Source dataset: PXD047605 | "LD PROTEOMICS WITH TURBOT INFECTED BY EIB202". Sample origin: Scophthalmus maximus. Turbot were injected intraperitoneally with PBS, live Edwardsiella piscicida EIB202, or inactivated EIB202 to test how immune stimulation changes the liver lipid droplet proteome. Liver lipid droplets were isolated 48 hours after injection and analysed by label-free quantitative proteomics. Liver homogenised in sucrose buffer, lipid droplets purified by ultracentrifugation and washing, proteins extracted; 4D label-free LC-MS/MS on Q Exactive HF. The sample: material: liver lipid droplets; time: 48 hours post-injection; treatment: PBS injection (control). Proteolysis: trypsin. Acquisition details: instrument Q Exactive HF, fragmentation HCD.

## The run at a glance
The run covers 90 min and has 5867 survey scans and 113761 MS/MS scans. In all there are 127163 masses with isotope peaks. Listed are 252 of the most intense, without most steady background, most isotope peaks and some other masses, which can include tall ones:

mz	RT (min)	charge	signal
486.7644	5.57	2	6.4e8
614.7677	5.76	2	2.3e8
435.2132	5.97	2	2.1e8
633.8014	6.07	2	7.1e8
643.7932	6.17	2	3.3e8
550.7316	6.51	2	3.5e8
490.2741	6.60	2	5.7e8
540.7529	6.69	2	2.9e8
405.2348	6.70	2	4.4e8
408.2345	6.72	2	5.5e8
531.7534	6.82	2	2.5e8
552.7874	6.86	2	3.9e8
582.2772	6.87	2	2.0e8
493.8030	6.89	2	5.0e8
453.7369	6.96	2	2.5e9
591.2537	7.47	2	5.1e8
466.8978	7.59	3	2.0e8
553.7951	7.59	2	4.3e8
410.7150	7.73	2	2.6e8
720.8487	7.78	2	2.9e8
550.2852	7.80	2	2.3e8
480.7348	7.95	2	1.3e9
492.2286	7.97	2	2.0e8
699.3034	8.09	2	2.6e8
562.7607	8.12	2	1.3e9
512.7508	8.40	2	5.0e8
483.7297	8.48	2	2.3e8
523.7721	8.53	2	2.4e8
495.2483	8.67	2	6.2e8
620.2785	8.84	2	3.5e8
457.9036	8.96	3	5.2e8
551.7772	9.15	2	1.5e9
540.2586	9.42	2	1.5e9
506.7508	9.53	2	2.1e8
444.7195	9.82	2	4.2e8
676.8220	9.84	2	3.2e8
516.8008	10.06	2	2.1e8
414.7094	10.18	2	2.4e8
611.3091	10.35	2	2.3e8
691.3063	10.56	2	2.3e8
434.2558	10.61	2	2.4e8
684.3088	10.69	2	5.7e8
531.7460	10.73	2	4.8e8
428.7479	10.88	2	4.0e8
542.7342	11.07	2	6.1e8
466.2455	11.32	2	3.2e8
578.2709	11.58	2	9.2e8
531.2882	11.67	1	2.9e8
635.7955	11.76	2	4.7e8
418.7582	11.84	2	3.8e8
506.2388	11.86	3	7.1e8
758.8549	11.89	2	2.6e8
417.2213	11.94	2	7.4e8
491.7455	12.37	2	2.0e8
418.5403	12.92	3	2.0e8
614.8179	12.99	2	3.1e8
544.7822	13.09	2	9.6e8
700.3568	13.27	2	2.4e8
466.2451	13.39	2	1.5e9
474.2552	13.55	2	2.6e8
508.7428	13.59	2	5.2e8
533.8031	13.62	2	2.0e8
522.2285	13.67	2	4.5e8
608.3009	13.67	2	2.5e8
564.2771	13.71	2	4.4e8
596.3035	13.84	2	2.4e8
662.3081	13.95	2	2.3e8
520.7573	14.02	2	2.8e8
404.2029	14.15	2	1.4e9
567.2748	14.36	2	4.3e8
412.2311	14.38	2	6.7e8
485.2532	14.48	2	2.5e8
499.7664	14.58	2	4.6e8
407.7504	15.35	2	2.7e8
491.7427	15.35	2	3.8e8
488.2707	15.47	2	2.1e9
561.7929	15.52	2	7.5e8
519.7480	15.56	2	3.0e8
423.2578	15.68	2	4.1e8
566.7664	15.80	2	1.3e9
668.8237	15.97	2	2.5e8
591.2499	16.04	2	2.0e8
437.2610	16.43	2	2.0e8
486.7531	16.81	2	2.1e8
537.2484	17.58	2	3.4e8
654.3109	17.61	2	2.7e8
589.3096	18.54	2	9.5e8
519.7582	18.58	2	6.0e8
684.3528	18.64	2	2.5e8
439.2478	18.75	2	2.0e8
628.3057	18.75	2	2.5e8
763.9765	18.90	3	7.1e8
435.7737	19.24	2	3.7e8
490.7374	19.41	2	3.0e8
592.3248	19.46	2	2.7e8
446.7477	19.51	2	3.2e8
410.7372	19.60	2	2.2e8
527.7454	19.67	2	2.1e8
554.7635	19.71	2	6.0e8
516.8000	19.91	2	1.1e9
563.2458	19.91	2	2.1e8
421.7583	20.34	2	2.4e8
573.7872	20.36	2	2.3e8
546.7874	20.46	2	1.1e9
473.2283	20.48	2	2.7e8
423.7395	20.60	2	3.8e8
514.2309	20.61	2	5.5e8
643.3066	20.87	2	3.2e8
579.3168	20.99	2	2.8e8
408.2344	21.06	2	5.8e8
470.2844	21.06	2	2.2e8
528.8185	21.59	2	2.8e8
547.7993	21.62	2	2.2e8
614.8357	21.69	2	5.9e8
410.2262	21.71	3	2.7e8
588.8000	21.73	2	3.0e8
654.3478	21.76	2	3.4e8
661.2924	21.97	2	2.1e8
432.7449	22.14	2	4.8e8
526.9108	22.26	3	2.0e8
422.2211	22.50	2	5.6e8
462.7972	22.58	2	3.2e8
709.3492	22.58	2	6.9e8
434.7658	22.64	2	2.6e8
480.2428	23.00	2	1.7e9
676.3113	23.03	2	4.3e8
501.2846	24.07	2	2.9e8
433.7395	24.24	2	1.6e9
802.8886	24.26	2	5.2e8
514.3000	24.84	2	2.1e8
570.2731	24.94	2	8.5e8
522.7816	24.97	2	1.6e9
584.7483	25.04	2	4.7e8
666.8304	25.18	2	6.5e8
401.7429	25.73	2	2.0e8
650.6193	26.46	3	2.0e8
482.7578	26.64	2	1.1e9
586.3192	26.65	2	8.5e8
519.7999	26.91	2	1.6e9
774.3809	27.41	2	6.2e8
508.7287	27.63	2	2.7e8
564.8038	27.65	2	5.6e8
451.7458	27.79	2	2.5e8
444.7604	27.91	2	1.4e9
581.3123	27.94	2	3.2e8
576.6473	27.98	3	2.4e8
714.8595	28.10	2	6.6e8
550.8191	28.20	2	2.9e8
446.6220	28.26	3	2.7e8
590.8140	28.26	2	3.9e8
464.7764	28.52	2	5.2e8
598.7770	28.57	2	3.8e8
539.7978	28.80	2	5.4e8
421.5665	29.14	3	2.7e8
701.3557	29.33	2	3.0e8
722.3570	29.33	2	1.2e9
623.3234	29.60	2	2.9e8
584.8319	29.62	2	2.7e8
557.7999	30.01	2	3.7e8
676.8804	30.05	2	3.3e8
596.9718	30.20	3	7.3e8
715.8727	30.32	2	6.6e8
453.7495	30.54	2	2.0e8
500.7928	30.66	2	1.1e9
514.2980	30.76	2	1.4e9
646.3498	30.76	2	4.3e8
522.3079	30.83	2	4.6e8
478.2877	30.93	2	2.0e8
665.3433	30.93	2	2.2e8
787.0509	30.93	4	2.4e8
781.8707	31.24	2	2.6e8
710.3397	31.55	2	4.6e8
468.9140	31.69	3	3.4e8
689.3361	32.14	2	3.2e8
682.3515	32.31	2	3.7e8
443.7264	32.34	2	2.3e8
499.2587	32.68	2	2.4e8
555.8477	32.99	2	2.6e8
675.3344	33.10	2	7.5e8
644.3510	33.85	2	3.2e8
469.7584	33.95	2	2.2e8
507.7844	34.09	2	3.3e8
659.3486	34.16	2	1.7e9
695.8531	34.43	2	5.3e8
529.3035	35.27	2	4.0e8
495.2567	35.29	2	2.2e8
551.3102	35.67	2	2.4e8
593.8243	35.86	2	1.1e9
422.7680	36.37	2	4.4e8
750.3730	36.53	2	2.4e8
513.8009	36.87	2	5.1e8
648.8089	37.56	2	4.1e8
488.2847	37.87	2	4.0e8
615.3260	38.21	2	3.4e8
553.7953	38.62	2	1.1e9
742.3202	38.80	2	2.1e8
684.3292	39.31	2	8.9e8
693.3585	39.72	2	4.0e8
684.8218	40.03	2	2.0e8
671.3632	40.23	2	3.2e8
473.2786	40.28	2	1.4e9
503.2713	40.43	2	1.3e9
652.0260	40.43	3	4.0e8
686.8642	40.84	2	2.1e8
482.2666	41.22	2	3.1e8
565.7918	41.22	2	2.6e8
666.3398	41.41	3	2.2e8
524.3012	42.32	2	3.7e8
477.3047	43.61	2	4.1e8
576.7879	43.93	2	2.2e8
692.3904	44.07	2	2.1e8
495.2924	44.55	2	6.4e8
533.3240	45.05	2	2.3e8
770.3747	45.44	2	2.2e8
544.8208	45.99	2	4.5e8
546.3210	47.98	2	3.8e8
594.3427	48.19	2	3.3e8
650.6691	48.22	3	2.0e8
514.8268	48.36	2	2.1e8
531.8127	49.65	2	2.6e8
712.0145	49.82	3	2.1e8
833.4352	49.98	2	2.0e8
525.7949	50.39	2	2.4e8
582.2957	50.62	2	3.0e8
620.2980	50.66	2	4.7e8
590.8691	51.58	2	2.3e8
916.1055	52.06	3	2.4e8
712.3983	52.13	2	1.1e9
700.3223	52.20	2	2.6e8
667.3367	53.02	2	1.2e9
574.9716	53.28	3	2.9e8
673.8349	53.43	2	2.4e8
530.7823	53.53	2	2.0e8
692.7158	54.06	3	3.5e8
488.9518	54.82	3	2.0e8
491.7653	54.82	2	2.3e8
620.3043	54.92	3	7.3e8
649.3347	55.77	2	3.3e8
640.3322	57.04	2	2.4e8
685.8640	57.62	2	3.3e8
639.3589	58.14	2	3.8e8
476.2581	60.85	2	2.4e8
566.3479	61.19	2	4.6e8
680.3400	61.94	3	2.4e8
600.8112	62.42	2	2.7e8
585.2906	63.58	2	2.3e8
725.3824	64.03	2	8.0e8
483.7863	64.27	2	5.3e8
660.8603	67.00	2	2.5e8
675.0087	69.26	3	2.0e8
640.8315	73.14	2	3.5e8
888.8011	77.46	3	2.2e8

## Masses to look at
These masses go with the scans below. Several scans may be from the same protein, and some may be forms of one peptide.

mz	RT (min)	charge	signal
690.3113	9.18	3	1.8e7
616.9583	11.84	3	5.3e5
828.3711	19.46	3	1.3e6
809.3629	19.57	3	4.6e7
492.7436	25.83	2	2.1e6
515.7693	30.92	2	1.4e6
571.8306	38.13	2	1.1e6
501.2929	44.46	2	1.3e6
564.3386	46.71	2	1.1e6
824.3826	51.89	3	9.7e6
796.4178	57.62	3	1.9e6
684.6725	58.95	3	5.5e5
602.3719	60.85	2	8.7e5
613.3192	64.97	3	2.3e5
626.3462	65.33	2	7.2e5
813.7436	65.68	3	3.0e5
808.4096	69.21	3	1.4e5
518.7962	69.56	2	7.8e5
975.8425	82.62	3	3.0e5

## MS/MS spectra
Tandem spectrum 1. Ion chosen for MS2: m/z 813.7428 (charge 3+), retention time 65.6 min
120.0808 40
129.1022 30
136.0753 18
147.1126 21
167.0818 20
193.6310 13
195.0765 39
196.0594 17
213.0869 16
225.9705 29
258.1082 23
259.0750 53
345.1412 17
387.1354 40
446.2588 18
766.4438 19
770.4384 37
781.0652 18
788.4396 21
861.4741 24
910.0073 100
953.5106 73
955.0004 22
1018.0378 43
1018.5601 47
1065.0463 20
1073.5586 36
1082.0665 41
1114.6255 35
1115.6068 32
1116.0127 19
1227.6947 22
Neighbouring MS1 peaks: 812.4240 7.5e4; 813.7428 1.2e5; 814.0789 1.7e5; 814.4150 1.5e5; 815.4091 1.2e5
Labelled peaks: 910.0073 (y16(2+)), 953.5106 (y17(2+)), 259.0750 (b2-18), 1018.0378 (y18(2+)), 1082.0665 (y19(2+)), 387.1354 (b3-18), 120.0808 (immonium F), 770.4384 (y7), 1073.5586 (y19-17(2+)), 129.1022 (y1-18), 861.4741 (y15(2+)), 258.1082 (int(QE)), 1227.6947 (y11), 147.1126 (y1), 446.2588 (y4), 345.1412 (int(QES)), 213.0869 (b2-64)
Best candidate: EM(ox)QESPFFSLITDKPVQIADK (confidence 99%)

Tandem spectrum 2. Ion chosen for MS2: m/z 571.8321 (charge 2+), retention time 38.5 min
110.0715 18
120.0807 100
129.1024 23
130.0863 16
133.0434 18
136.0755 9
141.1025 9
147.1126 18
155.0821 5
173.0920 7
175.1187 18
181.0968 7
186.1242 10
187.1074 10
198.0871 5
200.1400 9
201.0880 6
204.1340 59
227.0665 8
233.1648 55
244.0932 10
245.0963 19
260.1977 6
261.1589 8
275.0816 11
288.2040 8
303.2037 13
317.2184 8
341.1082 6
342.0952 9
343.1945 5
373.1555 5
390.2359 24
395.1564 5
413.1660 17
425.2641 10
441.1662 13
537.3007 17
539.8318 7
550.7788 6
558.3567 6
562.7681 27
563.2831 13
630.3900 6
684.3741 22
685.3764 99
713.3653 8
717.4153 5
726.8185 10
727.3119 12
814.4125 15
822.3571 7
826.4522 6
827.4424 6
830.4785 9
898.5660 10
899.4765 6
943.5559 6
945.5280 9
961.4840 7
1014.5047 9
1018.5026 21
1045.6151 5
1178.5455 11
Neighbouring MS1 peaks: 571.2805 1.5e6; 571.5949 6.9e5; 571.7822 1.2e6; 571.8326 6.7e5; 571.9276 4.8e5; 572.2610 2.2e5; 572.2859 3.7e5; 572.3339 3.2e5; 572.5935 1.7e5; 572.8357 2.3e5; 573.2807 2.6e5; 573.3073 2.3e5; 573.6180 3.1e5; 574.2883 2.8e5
Labelled peaks: nothing assigned
Best candidate: no confident match

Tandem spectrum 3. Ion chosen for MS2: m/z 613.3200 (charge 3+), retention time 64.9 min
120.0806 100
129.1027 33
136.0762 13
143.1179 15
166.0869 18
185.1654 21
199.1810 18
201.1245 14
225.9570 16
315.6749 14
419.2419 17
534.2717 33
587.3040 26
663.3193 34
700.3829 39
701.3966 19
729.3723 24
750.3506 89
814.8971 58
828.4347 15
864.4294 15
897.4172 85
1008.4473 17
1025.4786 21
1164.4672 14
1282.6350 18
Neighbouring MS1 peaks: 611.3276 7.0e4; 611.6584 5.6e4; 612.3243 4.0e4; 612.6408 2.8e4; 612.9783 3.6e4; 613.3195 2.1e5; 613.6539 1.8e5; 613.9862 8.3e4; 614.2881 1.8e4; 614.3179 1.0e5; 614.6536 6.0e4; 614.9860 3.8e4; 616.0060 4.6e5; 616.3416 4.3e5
Labelled peaks: 120.0806 (immonium F), 750.3506 (y6), 897.4172 (y7), 700.3829 (b6), 663.3193 (y5), 534.2717 (y4), 587.3040 (b5), 1025.4786 (y8), 419.2419 (y3), 1008.4473 (y8-17), 201.1245 (a2)
Best candidate: IDKTEILQFSEDLMR (confidence 99%)

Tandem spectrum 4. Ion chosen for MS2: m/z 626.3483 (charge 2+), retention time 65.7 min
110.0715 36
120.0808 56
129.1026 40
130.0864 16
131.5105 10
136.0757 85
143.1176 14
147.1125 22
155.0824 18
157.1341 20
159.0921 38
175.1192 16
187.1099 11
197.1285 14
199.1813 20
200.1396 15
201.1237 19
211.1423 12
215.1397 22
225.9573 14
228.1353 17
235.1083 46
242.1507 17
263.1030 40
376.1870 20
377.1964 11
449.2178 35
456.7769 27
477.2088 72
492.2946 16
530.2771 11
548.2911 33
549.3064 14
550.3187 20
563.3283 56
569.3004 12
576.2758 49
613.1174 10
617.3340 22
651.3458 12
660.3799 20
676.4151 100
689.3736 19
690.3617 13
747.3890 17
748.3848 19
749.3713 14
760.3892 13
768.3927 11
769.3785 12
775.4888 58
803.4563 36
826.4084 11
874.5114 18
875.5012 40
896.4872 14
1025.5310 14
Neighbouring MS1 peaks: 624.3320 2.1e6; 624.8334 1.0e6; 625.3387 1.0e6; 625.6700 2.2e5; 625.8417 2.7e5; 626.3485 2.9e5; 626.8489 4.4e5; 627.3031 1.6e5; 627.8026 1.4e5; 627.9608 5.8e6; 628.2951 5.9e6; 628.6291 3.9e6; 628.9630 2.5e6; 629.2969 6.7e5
Labelled peaks: 676.4151 (y6), 477.2088 (b4), 775.4888 (y7), 120.0808 (immonium F), 563.3283 (y5), 576.2758 (b5), 110.0715 (immonium H), 449.2178 (a4), 456.7769 (y8(2+)), 617.3340 (p-18(2+)), 689.3736 (b6), 175.1192 (y1), 492.2946 (y4), 197.1285 (a2), 760.3892 (b7), 530.2771 (b10-18(2+))
Best candidate: (pyro)-QLDHVIAFGLR (confidence 99%)

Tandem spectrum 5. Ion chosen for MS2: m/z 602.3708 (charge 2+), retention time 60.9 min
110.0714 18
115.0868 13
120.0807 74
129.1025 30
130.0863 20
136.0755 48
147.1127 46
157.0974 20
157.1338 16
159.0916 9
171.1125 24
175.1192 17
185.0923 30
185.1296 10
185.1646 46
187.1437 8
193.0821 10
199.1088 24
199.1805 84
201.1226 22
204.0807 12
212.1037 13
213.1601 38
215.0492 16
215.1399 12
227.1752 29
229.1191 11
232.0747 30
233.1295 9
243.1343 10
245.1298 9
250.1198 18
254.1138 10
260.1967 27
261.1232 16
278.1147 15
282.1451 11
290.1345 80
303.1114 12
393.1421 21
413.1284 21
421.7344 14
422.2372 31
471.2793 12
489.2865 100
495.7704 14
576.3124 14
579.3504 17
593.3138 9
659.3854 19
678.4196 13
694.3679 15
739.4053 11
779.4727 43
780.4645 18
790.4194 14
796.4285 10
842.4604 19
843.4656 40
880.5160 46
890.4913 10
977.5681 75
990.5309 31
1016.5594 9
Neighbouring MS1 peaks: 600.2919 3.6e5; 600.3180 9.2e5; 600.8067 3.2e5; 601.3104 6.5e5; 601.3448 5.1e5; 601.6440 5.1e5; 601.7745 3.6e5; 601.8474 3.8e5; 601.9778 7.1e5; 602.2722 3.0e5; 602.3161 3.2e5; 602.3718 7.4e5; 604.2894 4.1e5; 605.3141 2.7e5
Labelled peaks: 489.2865 (y9(2+)), 199.1805 (a2), 977.5681 (y9), 120.0807 (immonium F), 147.1127 (y1), 880.5160 (y8), 779.4727 (y7), 129.1025 (y1-18), 227.1752 (b2), 260.1967 (y2), 130.0863 (y1-17), 579.3504 (y5), 678.4196 (y6)
Best candidate: ILPTTVFATLK (confidence 99%)

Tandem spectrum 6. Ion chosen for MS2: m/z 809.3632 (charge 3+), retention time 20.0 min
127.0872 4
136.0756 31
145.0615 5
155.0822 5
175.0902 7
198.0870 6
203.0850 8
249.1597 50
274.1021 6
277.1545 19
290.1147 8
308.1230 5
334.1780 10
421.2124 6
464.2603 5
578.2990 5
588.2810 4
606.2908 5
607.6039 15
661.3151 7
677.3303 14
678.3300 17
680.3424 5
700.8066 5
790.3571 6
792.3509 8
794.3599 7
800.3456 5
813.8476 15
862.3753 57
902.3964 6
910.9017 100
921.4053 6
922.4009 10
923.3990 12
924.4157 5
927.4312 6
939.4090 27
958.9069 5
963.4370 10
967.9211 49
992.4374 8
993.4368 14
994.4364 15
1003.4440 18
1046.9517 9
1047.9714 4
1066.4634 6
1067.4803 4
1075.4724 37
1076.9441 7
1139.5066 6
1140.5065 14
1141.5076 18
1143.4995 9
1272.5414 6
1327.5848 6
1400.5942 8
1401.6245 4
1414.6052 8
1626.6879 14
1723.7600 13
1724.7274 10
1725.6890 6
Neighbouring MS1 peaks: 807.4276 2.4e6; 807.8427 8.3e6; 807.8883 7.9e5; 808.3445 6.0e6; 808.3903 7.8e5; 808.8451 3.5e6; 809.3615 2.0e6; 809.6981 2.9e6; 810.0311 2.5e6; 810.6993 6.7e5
Labelled peaks: 910.9017 (y16(2+)), 862.3753 (y15(2+)), 249.1597 (a2), 967.9211 (y18(2+)), 1075.4724 (y21(2+)), 136.0756 (immonium Y), 939.4090 (y17(2+)), 277.1545 (b2), 1003.4440 (y19(2+)), 994.4364 (y19-18(2+)), 813.8476 (y14(2+)), 1626.6879 (y14), 1723.7600 (y15), 334.1780 (b3), 1143.4995 (y9), 1046.9517 (y20(2+)), 1400.5942 (y12), 661.3151 (y5), 927.4312 (y7), 790.3571 (y6), 902.3964 (y16-17(2+)), 1272.5414 (y10), 1066.4634 (y21-18(2+)), 421.2124 (b4), 308.1230 (int(YGS)), 958.9069 (y18-18(2+)), 700.8066 (y12(2+)), 606.2908 (b7), 155.0822 (int(GP)), 145.0615 (int(GS)), 588.2810 (b7-18), 127.0872 (int(GP-28))
Best candidate: LYGSAGGPPPEGAESEHEERDEL (confidence 99%)
Likely interfering peptide: MASGEFAEDPC(cam)SSVK [z=2] - 203.0850 (b2), 290.1147 (b3), 677.3303 (y6), 921.4053 (y8), 992.4374 (y9), 1139.5066 (y10)

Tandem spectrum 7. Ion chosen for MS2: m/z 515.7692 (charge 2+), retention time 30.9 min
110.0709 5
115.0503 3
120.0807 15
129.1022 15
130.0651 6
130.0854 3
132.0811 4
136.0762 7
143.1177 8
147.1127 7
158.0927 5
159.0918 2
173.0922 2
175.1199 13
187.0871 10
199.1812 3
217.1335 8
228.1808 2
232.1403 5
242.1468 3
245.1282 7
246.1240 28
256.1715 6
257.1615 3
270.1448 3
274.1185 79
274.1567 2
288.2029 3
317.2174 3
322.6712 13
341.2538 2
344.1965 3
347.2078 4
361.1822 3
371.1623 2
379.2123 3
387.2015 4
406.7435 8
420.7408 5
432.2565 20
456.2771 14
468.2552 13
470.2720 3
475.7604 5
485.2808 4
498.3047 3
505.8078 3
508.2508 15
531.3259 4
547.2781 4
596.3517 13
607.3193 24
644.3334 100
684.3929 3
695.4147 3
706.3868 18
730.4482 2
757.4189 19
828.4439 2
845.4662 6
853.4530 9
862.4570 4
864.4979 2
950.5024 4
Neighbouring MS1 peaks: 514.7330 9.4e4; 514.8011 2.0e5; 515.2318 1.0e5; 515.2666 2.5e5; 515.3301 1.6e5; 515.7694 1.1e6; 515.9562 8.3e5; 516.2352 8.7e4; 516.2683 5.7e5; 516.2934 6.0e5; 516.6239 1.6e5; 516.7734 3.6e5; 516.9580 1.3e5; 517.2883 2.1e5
Labelled peaks: 644.3334 (y6), 274.1185 (b2), 246.1240 (a2), 432.2565 (y4), 757.4189 (y7), 322.6712 (y6(2+)), 175.1199 (y1), 158.0927 (y1-17), 547.2781 (y5), 387.2015 (b3), 257.1615 (y2-17), 379.2123 (y7(2+)), 159.0918 (immonium W)
Best candidate: SWIPDGTVR (confidence 99%)
Likely interfering peptide: RVPDKPFVVFEGR [z=3] - 232.1403 (y2), 361.1822 (y3), 468.2552 (b4), 508.2508 (y4), 596.3517 (b5), 607.3193 (y5), 706.3868 (y6), 853.4530 (y7), 950.5024 (y8)

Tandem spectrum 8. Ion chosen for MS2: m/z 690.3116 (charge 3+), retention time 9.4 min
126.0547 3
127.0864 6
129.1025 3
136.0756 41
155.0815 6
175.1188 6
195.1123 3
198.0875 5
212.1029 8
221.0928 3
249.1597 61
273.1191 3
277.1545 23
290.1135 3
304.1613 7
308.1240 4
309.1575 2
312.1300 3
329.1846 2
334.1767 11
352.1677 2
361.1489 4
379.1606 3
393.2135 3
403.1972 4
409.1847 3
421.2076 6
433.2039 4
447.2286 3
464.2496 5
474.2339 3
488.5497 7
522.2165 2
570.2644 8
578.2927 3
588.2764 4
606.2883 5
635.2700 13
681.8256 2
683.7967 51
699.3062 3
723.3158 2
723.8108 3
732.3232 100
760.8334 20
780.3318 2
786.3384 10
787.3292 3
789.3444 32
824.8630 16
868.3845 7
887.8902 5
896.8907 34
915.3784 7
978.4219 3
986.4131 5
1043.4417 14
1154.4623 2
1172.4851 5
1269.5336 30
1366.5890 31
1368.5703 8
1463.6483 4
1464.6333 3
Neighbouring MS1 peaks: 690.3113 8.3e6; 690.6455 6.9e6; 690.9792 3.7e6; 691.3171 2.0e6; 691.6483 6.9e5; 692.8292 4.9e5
Compared with scan 6, the neutral mass is about 357.15 Da lighter. Recurring here: that scan's b2, b3, b4 and b7. Shifted by that mass: scan 6's y5 to 304.1613 (y2 here), y6 to 433.2039 (y3 here), y7 to 570.2644 (y4 here), y9 to 786.3384 (y6 here), y10 to 915.3784 (y7 here).
Labelled peaks: 732.3232 (y13(2+)), 249.1597 (a2), 683.7967 (y12(2+)), 136.0756 (immonium Y), 896.8907 (y18(2+)), 789.3444 (y15(2+)), 1366.5890 (y12), 1269.5336 (y11), 277.1545 (b2), 760.8334 (y14(2+)), 824.8630 (y16(2+)), 1043.4417 (y9), 635.2700 (y11(2+)), 334.1767 (b3), 786.3384 (y6), 570.2644 (y4), 212.1029 (int(GGP)), 915.3784 (y7), 868.3845 (y17(2+)), 304.1613 (y2), 155.0815 (int(GP)), 127.0864 (int(GP-28)), 175.1188 (y1), 421.2076 (b4), 986.4131 (y8), 887.8902 (y18-18(2+)), 606.2883 (b7), 1172.4851 (y10), 308.1240 (int(YGS)), 1463.6483 (y13), 588.2764 (b7-18), 433.2039 (y3), 403.1972 (b4-18), 290.1135 (int(YGS-18)), 221.0928 (int(YG)), 978.4219 (y19(2+)), 474.2339 (b5-18), 379.1606 (int(YGSA)), 393.2135 (a4), 723.8108 (y13-17(2+)), 195.1123 (int(PP)), 273.1191 (int(GSAG)), 578.2927 (a7), 699.3062 (y5), 723.3158 (y13-18(2+)), 309.1575 (int(GGPP)), 1154.4623 (y10-18), 780.3318 (y15-18(2+))
Best candidate: LYGSAGGPPPEGAESEHEER (confidence 99%)

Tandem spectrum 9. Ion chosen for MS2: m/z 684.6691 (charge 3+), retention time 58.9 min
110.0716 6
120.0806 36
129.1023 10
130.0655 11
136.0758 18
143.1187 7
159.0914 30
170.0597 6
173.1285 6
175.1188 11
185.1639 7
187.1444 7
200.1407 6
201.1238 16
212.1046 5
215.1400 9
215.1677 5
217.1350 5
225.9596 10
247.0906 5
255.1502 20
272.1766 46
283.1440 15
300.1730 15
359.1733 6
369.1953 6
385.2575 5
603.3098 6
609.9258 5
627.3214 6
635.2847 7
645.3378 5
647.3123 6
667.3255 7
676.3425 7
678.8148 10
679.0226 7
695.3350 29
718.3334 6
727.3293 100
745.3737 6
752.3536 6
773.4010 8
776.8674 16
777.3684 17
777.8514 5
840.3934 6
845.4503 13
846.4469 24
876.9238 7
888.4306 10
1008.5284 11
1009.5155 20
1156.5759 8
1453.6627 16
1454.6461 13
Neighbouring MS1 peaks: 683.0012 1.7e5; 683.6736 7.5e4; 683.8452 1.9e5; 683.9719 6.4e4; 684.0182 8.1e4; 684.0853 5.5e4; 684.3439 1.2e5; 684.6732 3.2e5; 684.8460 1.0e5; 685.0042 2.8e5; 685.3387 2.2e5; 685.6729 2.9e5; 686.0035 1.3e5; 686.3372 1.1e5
Labelled peaks: 727.3293 (y12(2+)), 272.1766 (a2), 120.0806 (immonium F), 159.0914 (immonium W), 695.3350 (y12-64(2+)), 136.0758 (immonium Y), 777.3684 (y13(2+) isotope), 776.8674 (y13(2+)), 201.1238 (int(LS)), 1453.6627 (y12), 300.1730 (b2), 175.1188 (y1), 678.8148 (y11(2+)), 888.4306 (y7), 773.4010 (y6), 876.9238 (y15(2+)), 635.2847 (y10(2+)), 718.3334 (y12-18(2+)), 110.0716 (immonium H), 369.1953 (b3-18), 173.1285 (int(LS-28))
Best candidate: WLSLVPSYM(ox)ADHNFSIR (confidence 99%)
Likely interfering peptide: NPFYSLEMPIR [z=2] - 212.1046 (b2), 359.1733 (b3), 385.2575 (y3), 645.3378 (y5), 845.4503 (y7)

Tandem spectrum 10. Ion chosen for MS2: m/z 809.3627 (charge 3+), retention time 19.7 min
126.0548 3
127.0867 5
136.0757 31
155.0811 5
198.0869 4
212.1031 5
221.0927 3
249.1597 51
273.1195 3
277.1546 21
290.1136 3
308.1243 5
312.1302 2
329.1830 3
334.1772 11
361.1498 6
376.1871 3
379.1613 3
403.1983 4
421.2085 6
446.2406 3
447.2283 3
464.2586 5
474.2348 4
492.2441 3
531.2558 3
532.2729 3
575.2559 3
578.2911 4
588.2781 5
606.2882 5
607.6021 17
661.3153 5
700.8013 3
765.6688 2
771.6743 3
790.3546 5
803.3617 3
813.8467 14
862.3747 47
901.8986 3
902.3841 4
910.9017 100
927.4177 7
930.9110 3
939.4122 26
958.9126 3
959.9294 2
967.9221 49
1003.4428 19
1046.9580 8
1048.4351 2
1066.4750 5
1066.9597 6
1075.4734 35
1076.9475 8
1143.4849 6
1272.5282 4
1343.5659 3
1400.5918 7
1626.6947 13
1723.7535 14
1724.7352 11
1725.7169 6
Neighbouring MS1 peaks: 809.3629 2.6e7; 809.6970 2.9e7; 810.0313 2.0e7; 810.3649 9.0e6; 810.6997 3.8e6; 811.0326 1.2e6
The same precursor as scan 6 and at about the same time. Shared peaks include scan 6's y15, y15(2+), y16(2+), y17(2+), y18(2+), y19(2+), y20(2+) and y21(2+).
Labelled peaks: 910.9017 (y16(2+)), 249.1597 (a2), 967.9221 (y18(2+)), 862.3747 (y15(2+)), 1075.4734 (y21(2+)), 136.0757 (immonium Y), 939.4122 (y17(2+)), 277.1546 (b2), 1003.4428 (y19(2+)), 813.8467 (y14(2+)), 1723.7535 (y15), 1626.6947 (y14), 334.1772 (b3), 1046.9580 (y20(2+)), 1400.5918 (y12), 927.4177 (y7), 1143.4849 (y9), 421.2085 (b4), 1066.9597 (y21-17(2+)), 127.0867 (int(GP-28)), 661.3153 (y5), 588.2781 (b7-18), 212.1031 (int(GGP)), 606.2882 (b7), 155.0811 (int(GP)), 790.3546 (y6), 308.1243 (int(YGS)), 403.1983 (b4-18), 902.3841 (y16-17(2+)), 474.2348 (b5-18), 1272.5282 (y10), 578.2911 (a7), 492.2441 (b5), 532.2729 (y4), 700.8013 (y12(2+)), 290.1136 (int(YGS-18)), 771.6743 (y22(3+)), 221.0927 (int(YG)), 531.2558 (b6-18), 273.1195 (int(GSAG)), 1343.5659 (y11), 901.8986 (y16-18(2+)), 379.1613 (int(YGSA)), 803.3617 (p-18(3+)), 958.9126 (y18-18(2+))
Best candidate: LYGSAGGPPPEGAESEHEERDEL (confidence 99%)

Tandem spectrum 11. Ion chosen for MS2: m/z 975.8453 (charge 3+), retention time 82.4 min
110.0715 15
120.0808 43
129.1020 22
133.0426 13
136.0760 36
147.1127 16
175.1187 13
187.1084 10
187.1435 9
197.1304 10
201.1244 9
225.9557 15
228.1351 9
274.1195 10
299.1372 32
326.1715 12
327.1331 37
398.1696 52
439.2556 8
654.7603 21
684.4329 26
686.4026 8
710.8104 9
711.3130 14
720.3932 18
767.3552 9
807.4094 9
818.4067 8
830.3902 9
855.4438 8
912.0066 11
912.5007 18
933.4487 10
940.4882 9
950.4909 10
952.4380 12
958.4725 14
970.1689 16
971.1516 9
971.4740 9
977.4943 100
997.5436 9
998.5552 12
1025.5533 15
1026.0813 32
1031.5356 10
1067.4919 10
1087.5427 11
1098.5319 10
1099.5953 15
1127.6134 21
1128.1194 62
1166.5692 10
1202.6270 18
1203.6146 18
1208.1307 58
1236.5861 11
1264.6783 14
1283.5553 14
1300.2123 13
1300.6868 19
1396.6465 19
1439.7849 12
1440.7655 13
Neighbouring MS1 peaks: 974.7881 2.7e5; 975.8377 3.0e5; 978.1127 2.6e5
Labelled peaks: nothing assigned
Best candidate: no peptide assigned

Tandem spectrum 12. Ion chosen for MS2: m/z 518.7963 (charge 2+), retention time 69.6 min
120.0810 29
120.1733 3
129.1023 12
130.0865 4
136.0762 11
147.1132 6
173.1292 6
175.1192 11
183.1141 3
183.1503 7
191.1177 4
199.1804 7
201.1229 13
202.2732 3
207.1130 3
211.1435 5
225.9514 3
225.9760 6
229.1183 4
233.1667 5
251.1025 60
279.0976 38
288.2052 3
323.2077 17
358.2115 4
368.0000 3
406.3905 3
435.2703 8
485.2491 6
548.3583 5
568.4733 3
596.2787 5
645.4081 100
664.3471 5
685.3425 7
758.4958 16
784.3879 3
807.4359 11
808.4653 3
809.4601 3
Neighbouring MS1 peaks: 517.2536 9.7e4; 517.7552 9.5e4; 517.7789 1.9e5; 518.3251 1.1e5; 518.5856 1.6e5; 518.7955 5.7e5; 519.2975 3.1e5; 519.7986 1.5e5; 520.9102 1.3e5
Labelled peaks: 645.4081 (y5), 251.1025 (a2), 279.0976 (b2), 120.0810 (immonium F), 323.2077 (y5(2+)), 758.4958 (y6), 175.1192 (y1), 136.0762 (immonium Y), 435.2703 (y3), 183.1503 (int(LP-28)), 548.3583 (y4), 211.1435 (int(LP)), 358.2115 (int(PLF)), 288.2052 (y2)
Best candidate: DYLPLFLR (confidence 98%)

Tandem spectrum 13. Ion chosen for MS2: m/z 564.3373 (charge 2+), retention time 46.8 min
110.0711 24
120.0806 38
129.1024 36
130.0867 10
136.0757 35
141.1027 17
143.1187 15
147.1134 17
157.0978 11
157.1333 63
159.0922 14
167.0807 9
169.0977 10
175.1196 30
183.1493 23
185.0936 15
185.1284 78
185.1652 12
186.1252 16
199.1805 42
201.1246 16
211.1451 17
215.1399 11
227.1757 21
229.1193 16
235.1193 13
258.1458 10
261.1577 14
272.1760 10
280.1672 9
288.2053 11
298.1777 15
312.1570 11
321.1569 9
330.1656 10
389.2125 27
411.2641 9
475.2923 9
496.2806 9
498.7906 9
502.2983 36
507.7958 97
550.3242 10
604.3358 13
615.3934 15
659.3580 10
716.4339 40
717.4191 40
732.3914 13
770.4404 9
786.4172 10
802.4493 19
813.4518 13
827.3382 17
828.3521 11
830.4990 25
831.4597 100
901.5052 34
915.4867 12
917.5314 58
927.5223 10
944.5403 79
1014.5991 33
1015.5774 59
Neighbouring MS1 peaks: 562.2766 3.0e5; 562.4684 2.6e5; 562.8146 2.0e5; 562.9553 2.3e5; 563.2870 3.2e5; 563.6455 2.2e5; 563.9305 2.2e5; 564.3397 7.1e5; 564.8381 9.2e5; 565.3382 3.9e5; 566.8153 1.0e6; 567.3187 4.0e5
Labelled peaks: 507.7958 (y9(2+)), 917.5314 (y8), 717.4191 (y6), 129.1024 (y1-18), 1014.5991 (y9), 830.4990 (y7), 183.1493 (a2), 211.1451 (b2), 147.1134 (y1), 298.1777 (b3), 261.1577 (y2), 604.3358 (y5), 130.0867 (y1-17), 475.2923 (y4), 498.7906 (y9-18(2+)), 280.1672 (b3-18), 411.2641 (b4)
Best candidate: IPSIIETLNK (confidence 99%)

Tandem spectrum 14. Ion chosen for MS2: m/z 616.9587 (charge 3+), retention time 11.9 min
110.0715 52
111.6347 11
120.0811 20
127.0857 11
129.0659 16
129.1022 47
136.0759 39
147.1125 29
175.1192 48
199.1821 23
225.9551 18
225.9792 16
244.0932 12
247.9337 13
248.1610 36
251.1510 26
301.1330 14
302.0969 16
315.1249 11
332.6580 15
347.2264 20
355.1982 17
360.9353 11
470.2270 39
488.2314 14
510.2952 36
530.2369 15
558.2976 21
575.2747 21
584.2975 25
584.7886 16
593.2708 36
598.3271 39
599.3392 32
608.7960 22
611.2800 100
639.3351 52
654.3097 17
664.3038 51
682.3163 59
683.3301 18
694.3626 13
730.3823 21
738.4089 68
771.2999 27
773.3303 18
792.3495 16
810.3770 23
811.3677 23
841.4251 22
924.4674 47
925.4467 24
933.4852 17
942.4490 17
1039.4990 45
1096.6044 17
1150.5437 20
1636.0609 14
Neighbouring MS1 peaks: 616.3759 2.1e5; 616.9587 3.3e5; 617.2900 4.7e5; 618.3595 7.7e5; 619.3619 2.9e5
Labelled peaks: 611.2800 (b6), 738.4089 (y6), 682.3163 (b7), 639.3351 (y5), 110.0715 (immonium H), 664.3038 (b7-18), 924.4674 (y8), 129.1022 (y1-18), 1039.4990 (y9), 136.0759 (immonium Y), 593.2708 (b6-18), 248.1610 (y2), 510.2952 (y4), 147.1125 (y1), 251.1510 (b2), 810.3770 (b8), 575.2747 (y10-18(2+)), 347.2264 (y3), 1150.5437 (y10-17), 654.3097 (y12-18(2+)), 302.0969 (int(DGE)), 332.6580 (b7-18(2+)), 244.0932 (int(QD))
Best candidate: LHGDTSAQDGEVEYVTK (confidence 99%)

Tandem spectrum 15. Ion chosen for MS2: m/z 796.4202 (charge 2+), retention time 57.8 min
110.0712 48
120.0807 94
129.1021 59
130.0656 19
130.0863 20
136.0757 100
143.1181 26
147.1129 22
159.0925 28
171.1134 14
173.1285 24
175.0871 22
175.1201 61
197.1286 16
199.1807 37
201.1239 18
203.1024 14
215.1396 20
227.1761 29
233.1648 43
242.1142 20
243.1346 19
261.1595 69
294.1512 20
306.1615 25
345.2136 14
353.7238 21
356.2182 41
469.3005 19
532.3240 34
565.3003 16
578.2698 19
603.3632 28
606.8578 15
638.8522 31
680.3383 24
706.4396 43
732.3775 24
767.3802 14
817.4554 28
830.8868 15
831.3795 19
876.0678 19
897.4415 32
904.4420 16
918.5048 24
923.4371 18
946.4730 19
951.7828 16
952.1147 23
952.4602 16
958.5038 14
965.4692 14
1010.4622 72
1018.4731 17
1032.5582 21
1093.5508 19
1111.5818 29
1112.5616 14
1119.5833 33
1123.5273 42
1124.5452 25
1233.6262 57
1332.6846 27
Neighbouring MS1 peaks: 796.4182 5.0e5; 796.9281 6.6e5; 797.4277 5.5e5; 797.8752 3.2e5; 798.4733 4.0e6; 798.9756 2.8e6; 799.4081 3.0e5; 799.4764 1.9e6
Labelled peaks: 120.0807 (immonium F), 1010.4622 (y9), 175.1201 (y1), 1123.5273 (y10), 356.2182 (b3), 199.1807 (a2), 227.1761 (b2), 680.3383 (y6), 469.3005 (b4), 923.4371 (y8)
Best candidate: LLEILSQDTEGFAR (confidence 90%)

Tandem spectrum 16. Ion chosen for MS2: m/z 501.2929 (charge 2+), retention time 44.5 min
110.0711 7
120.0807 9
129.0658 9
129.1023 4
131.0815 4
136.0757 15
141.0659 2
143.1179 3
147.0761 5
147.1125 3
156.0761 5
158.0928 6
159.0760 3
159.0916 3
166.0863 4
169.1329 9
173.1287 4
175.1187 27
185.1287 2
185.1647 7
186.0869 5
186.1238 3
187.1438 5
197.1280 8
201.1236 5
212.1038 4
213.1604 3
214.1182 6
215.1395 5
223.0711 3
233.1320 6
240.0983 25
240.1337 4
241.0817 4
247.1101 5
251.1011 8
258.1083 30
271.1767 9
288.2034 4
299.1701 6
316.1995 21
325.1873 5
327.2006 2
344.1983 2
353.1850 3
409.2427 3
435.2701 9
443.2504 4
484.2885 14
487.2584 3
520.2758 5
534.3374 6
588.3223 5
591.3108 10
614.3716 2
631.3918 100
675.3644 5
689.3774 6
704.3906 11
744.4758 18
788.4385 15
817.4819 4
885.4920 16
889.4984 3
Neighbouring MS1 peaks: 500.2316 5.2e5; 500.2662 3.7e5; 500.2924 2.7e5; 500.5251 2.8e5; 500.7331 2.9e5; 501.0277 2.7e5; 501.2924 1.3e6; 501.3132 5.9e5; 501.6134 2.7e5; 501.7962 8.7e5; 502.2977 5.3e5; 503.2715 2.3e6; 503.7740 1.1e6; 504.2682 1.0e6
Labelled peaks: 631.3918 (y5), 258.1083 (b2), 175.1187 (y1), 240.0983 (b2-18), 316.1995 (y5(2+)), 744.4758 (y6), 435.2701 (y3), 120.0807 (immonium F), 169.1329 (int(PV-28)), 271.1767 (y2-17), 197.1280 (int(PV)), 534.3374 (y4), 158.0928 (y1-17), 288.2034 (y2), 241.0817 (b2-17), 353.1850 (b3-18), 344.1983 (int(PVF)), 614.3716 (y5-17)
Best candidate: EQIPVFIR (confidence 95%)

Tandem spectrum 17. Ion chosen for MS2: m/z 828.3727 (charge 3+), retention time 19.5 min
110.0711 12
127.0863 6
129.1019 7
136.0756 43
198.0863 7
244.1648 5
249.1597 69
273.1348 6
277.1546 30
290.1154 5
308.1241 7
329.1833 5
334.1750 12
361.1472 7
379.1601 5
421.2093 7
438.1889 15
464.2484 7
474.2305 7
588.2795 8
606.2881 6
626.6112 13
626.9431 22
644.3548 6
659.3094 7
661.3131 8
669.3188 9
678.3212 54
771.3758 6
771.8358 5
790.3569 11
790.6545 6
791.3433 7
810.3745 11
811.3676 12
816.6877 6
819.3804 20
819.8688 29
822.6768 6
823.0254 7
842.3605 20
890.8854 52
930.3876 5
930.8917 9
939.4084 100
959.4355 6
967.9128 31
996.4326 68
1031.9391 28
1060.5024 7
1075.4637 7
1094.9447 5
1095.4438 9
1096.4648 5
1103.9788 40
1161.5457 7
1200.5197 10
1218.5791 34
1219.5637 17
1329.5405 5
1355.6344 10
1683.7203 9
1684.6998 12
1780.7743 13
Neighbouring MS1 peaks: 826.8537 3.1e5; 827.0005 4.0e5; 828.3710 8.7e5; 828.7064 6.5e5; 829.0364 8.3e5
Compared with scan 6, this peptide measures about 57.03 Da heavier. Shared peaks include scan 6's b2, b3, b4, b7, y5 and y6. Moved by the same mass, divided by the ion's charge: that scan's y9 to 1200.5197, y10 to 1329.5405, y14 to 1683.7203, y14(2+) to 842.3605, y15 to 1780.7743.
Labelled peaks: 939.4084 (y16(2+)), 249.1597 (a2), 996.4326 (y18(2+)), 890.8854 (y15(2+)), 136.0756 (immonium Y), 1103.9788 (y21(2+)), 967.9128 (y17(2+)), 277.1546 (b2), 1031.9391 (y19(2+)), 842.3605 (y14(2+)), 1780.7743 (y15), 334.1750 (b3), 110.0711 (immonium H), 790.3569 (y6), 1200.5197 (y9), 1095.4438 (y21-17(2+)), 930.8917 (y16-17(2+)), 1683.7203 (y14), 588.2795 (b7-18), 661.3131 (y5), 1075.4637 (y20(2+)), 308.1241 (int(YGS)), 421.2093 (b4), 474.2305 (b5-18), 606.2881 (b7), 1329.5405 (y10), 1096.4648 (y8-17), 379.1601 (int(YGSA)), 290.1154 (int(YGS-18))
Best candidate: LYGSAGGPPPEGAESEH(cam)EERDEL (confidence 60%); else LYGSAGGPPPEGAESE(cam)HEERDEL (confidence 10%); else anything else (confidence 30%)

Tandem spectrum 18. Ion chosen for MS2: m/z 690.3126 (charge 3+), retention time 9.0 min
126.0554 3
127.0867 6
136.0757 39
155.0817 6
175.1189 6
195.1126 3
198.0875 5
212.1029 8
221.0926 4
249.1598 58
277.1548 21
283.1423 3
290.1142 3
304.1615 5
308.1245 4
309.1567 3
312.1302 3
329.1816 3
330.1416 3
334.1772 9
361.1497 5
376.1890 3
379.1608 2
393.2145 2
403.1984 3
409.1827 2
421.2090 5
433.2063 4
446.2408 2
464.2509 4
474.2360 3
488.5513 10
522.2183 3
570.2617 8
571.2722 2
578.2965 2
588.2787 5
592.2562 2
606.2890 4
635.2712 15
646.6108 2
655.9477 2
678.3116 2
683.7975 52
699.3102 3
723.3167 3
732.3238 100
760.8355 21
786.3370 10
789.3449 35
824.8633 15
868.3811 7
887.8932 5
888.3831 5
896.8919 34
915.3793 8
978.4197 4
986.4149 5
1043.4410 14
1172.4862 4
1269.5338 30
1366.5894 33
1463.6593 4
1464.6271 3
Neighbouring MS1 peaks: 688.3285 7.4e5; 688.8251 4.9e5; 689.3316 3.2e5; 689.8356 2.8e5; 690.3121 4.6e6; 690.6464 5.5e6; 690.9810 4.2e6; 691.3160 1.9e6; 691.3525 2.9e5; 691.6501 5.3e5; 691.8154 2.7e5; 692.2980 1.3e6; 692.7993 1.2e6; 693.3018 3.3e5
Same precursor as scan 8 and at about the same time. Shared peaks include that scan's y12(2+), y13(2+), y14(2+), y15(2+), y16(2+), y17(2+), y18(2+) and y19(2+).
Labelled peaks: 732.3238 (y13(2+)), 249.1598 (a2), 683.7975 (y12(2+)), 136.0757 (immonium Y), 789.3449 (y15(2+)), 896.8919 (y18(2+)), 1366.5894 (y12), 1269.5338 (y11), 760.8355 (y14(2+)), 277.1548 (b2), 824.8633 (y16(2+)), 635.2712 (y11(2+)), 1043.4410 (y9), 786.3370 (y6), 334.1772 (b3), 915.3793 (y7), 212.1029 (int(GGP)), 570.2617 (y4), 868.3811 (y17(2+)), 155.0817 (int(GP)), 175.1189 (y1), 127.0867 (int(GP-28)), 304.1615 (y2), 421.2090 (b4), 986.4149 (y8), 887.8932 (y18-18(2+)), 888.3831 (y18-17(2+)), 588.2787 (b7-18), 606.2890 (b7), 1172.4862 (y10), 221.0926 (int(YG)), 308.1245 (int(YGS)), 978.4197 (y19(2+)), 433.2063 (y3), 723.3167 (y13-18(2+)), 403.1984 (b4-18), 474.2360 (b5-18), 290.1142 (int(YGS-18)), 195.1126 (int(PP)), 309.1567 (int(GGPP)), 699.3102 (y5), 522.2183 (y9(2+)), 283.1423 (int(AGGP)), 379.1608 (int(YGSA)), 393.2145 (a4), 578.2965 (a7)
Best candidate: LYGSAGGPPPEGAESEHEER (confidence 99%)

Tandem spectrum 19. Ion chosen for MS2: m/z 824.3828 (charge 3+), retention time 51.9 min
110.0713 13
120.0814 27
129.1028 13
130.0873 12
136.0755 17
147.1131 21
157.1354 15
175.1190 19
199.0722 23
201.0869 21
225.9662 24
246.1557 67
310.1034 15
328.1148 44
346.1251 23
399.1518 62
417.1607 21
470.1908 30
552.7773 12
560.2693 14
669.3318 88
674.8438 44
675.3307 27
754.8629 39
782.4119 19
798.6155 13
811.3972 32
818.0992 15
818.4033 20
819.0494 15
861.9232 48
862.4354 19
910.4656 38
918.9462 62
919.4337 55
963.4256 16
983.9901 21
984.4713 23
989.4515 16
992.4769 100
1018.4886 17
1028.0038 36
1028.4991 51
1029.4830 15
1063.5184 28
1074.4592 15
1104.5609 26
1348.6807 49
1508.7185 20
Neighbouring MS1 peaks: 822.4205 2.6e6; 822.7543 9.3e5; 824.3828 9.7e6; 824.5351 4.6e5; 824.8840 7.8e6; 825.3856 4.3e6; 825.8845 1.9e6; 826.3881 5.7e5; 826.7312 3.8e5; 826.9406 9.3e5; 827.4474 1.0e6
Labelled peaks: 992.4769 (y19(2+)), 669.3318 (y7), 246.1557 (y2), 399.1518 (b4-18), 918.9462 (y18(2+)), 1028.4991 (y20(2+) isotope), 1348.6807 (y14), 861.9232 (y17(2+)), 328.1148 (b3-18), 674.8438 (y14(2+)), 754.8629 (y15(2+)), 910.4656 (y10), 1028.0038 (y20(2+)), 811.3972 (y16(2+)), 470.1908 (b5-18), 1063.5184 (y21(2+)), 120.0814 (immonium F), 1104.5609 (y12), 199.0722 (b2-18), 346.1251 (b3), 201.0869 (int(EA)), 417.1607 (b4), 1508.7185 (y15), 175.1190 (y1), 782.4119 (y8), 1018.4886 (b20-18(2+)), 963.4256 (b9), 110.0713 (immonium H), 552.7773 (y12(2+))
Best candidate: ESEAAFNTLC(cam)PFGHGALPGPGDAR (confidence 99%)

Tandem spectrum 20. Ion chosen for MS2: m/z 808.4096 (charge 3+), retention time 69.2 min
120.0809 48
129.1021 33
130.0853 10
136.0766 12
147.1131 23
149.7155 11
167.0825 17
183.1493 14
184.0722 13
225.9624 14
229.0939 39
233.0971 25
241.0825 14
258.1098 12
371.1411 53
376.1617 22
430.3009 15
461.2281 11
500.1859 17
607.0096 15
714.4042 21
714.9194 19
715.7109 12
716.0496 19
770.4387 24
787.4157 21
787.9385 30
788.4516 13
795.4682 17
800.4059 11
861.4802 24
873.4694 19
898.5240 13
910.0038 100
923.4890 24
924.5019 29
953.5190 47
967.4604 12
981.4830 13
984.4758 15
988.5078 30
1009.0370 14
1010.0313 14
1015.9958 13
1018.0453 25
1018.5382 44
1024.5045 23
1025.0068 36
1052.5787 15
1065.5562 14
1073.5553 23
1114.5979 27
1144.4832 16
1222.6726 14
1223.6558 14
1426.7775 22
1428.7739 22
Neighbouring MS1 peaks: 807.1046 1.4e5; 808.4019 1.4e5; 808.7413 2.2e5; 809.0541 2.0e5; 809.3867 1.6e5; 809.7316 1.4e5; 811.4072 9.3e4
Against scan 1, this peptide measures about 16.00 Da lighter. The peaks in common include scan 1's y1, y7, y15(2+), y16(2+), y17(2+) and y18(2+).
Labelled peaks: 910.0038 (y16(2+)), 371.1411 (b3-18), 120.0809 (immonium F), 953.5190 (y17(2+)), 1018.5382 (y18(2+) isotope), 129.1021 (y1-18), 787.9385 (y14(2+)), 1114.5979 (y10), 1018.0453 (y18(2+)), 233.0971 (a2), 770.4387 (y7), 861.4802 (y15(2+)), 1073.5553 (y19-17(2+)), 147.1131 (y1), 714.4042 (y13(2+)), 500.1859 (b4-18), 1009.0370 (y18-18(2+)), 898.5240 (y8), 258.1098 (int(QE)), 130.0853 (y1-17)
Best candidate: EMQESPFFSLITDKPVQIADK (confidence 98%)
Likely interfering peptide: NNFSDTGNFGFGIQEHIDLGIK [z=3] - 229.0939 (b2), 376.1617 (b3), 430.3009 (y4), 795.4682 (y7), 1052.5787 (y9), 1222.6726 (y11)

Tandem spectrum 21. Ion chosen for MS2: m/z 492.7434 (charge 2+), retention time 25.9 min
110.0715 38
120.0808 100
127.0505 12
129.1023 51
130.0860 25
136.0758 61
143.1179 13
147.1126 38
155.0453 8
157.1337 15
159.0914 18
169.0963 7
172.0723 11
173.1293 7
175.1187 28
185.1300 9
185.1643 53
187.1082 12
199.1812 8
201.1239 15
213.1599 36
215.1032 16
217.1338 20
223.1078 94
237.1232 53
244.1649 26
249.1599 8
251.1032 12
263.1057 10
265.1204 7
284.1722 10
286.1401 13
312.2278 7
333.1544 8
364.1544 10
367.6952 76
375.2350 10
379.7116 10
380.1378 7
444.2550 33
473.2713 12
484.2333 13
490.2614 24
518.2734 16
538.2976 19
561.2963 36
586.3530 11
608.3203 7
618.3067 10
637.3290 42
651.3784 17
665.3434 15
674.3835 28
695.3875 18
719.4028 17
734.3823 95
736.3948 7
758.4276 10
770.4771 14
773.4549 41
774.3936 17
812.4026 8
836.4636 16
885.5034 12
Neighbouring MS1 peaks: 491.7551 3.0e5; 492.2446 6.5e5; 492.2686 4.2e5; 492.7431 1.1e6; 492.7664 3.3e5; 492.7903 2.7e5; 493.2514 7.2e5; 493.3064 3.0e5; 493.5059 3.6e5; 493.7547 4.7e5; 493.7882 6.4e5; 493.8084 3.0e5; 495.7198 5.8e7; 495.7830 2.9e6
Labelled peaks: 120.0808 (immonium F), 129.1023 (y1-18), 147.1126 (y1), 110.0715 (immonium H), 130.0860 (y1-17), 518.2734 (y4), 665.3434 (y5), 172.0723 (b2), 284.1722 (y2), 155.0453 (b2-17), 812.4026 (y6)
Best candidate: GNFFSFHK at M+1 (confidence 80%); else anything else (confidence 20%)
Likely interfering peptide: LVVLGSGGVGK [z=2] - 213.1599 (b2), 312.2278 (b3), 561.2963 (y7), 674.3835 (y8), 773.4549 (y9)

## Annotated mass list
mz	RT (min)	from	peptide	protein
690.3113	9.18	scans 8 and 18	LYGSAGGPPPEGAESEHEER	78 kDa glucose-regulated protein (A0A6A4SK68)
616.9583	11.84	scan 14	LHGDTSAQDGEVEYVTK	si:dkey-250d21.1
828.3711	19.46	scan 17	LYGSAGGPPPEGAESEH(cam)EERDEL (uncertain)	78 kDa glucose-regulated protein (A0A6A4SK68), if the peptide is right
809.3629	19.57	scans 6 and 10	LYGSAGGPPPEGAESEHEERDEL	78 kDa glucose-regulated protein (A0A6A4SK68)
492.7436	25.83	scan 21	GNFFSFHK at M+1 (uncertain)	-
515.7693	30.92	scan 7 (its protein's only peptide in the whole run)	SWIPDGTVR	small monomeric GTPase (A0A6A4TEI0) (rests on one peptide)
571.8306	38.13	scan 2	unknown	-
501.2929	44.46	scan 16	EQIPVFIR	si:dkey-250d21.1
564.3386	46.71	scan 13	IPSIIETLNK	si:dkey-250d21.1
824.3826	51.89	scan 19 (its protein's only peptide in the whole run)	ESEAAFNTLC(cam)PFGHGALPGPGDAR	Putative fibrillin-2-like (A0A2U9C2T0) (rests on one peptide)
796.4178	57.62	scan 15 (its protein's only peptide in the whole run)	LLEILSQDTEGFAR	BRCA1-associated ATM activator 1 (A0A6A4SUG9) (rests on one peptide)
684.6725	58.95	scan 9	WLSLVPSYM(ox)ADHNFSIR	si:dkey-250d21.1
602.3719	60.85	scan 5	ILPTTVFATLK	si:dkey-250d21.1
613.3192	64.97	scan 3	IDKTEILQFSEDLMR	si:dkey-250d21.1
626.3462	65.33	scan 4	(pyro)-QLDHVIAFGLR	si:dkey-250d21.1
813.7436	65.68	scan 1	EM(ox)QESPFFSLITDKPVQIADK	si:dkey-250d21.1
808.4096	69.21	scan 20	EMQESPFFSLITDKPVQIADK	si:dkey-250d21.1
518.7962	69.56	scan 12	DYLPLFLR	si:dkey-250d21.1
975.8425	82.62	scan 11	unknown	-

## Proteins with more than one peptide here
- Scans 1, 3, 4, 5, 9, 12, 13, 14, 16 and 20: 9 peptides of THAP-type domain-containing protein (si:dkey-250d21.1, A0A8D2ZI82). These scans cover residues 205-219, 246-253, 567-583, 620-630, 788-804, 845-852, 971-981, 1443-1463 and 1702-1711 of its 2457 residues.
- Scans 6, 8, 10 and 18: 2 peptides of 78 kDa glucose-regulated protein (F2P81_016076, A0A6A4SK68). These scans cover residues 682-704 of its 704 residues. Scan 17 may belong here too.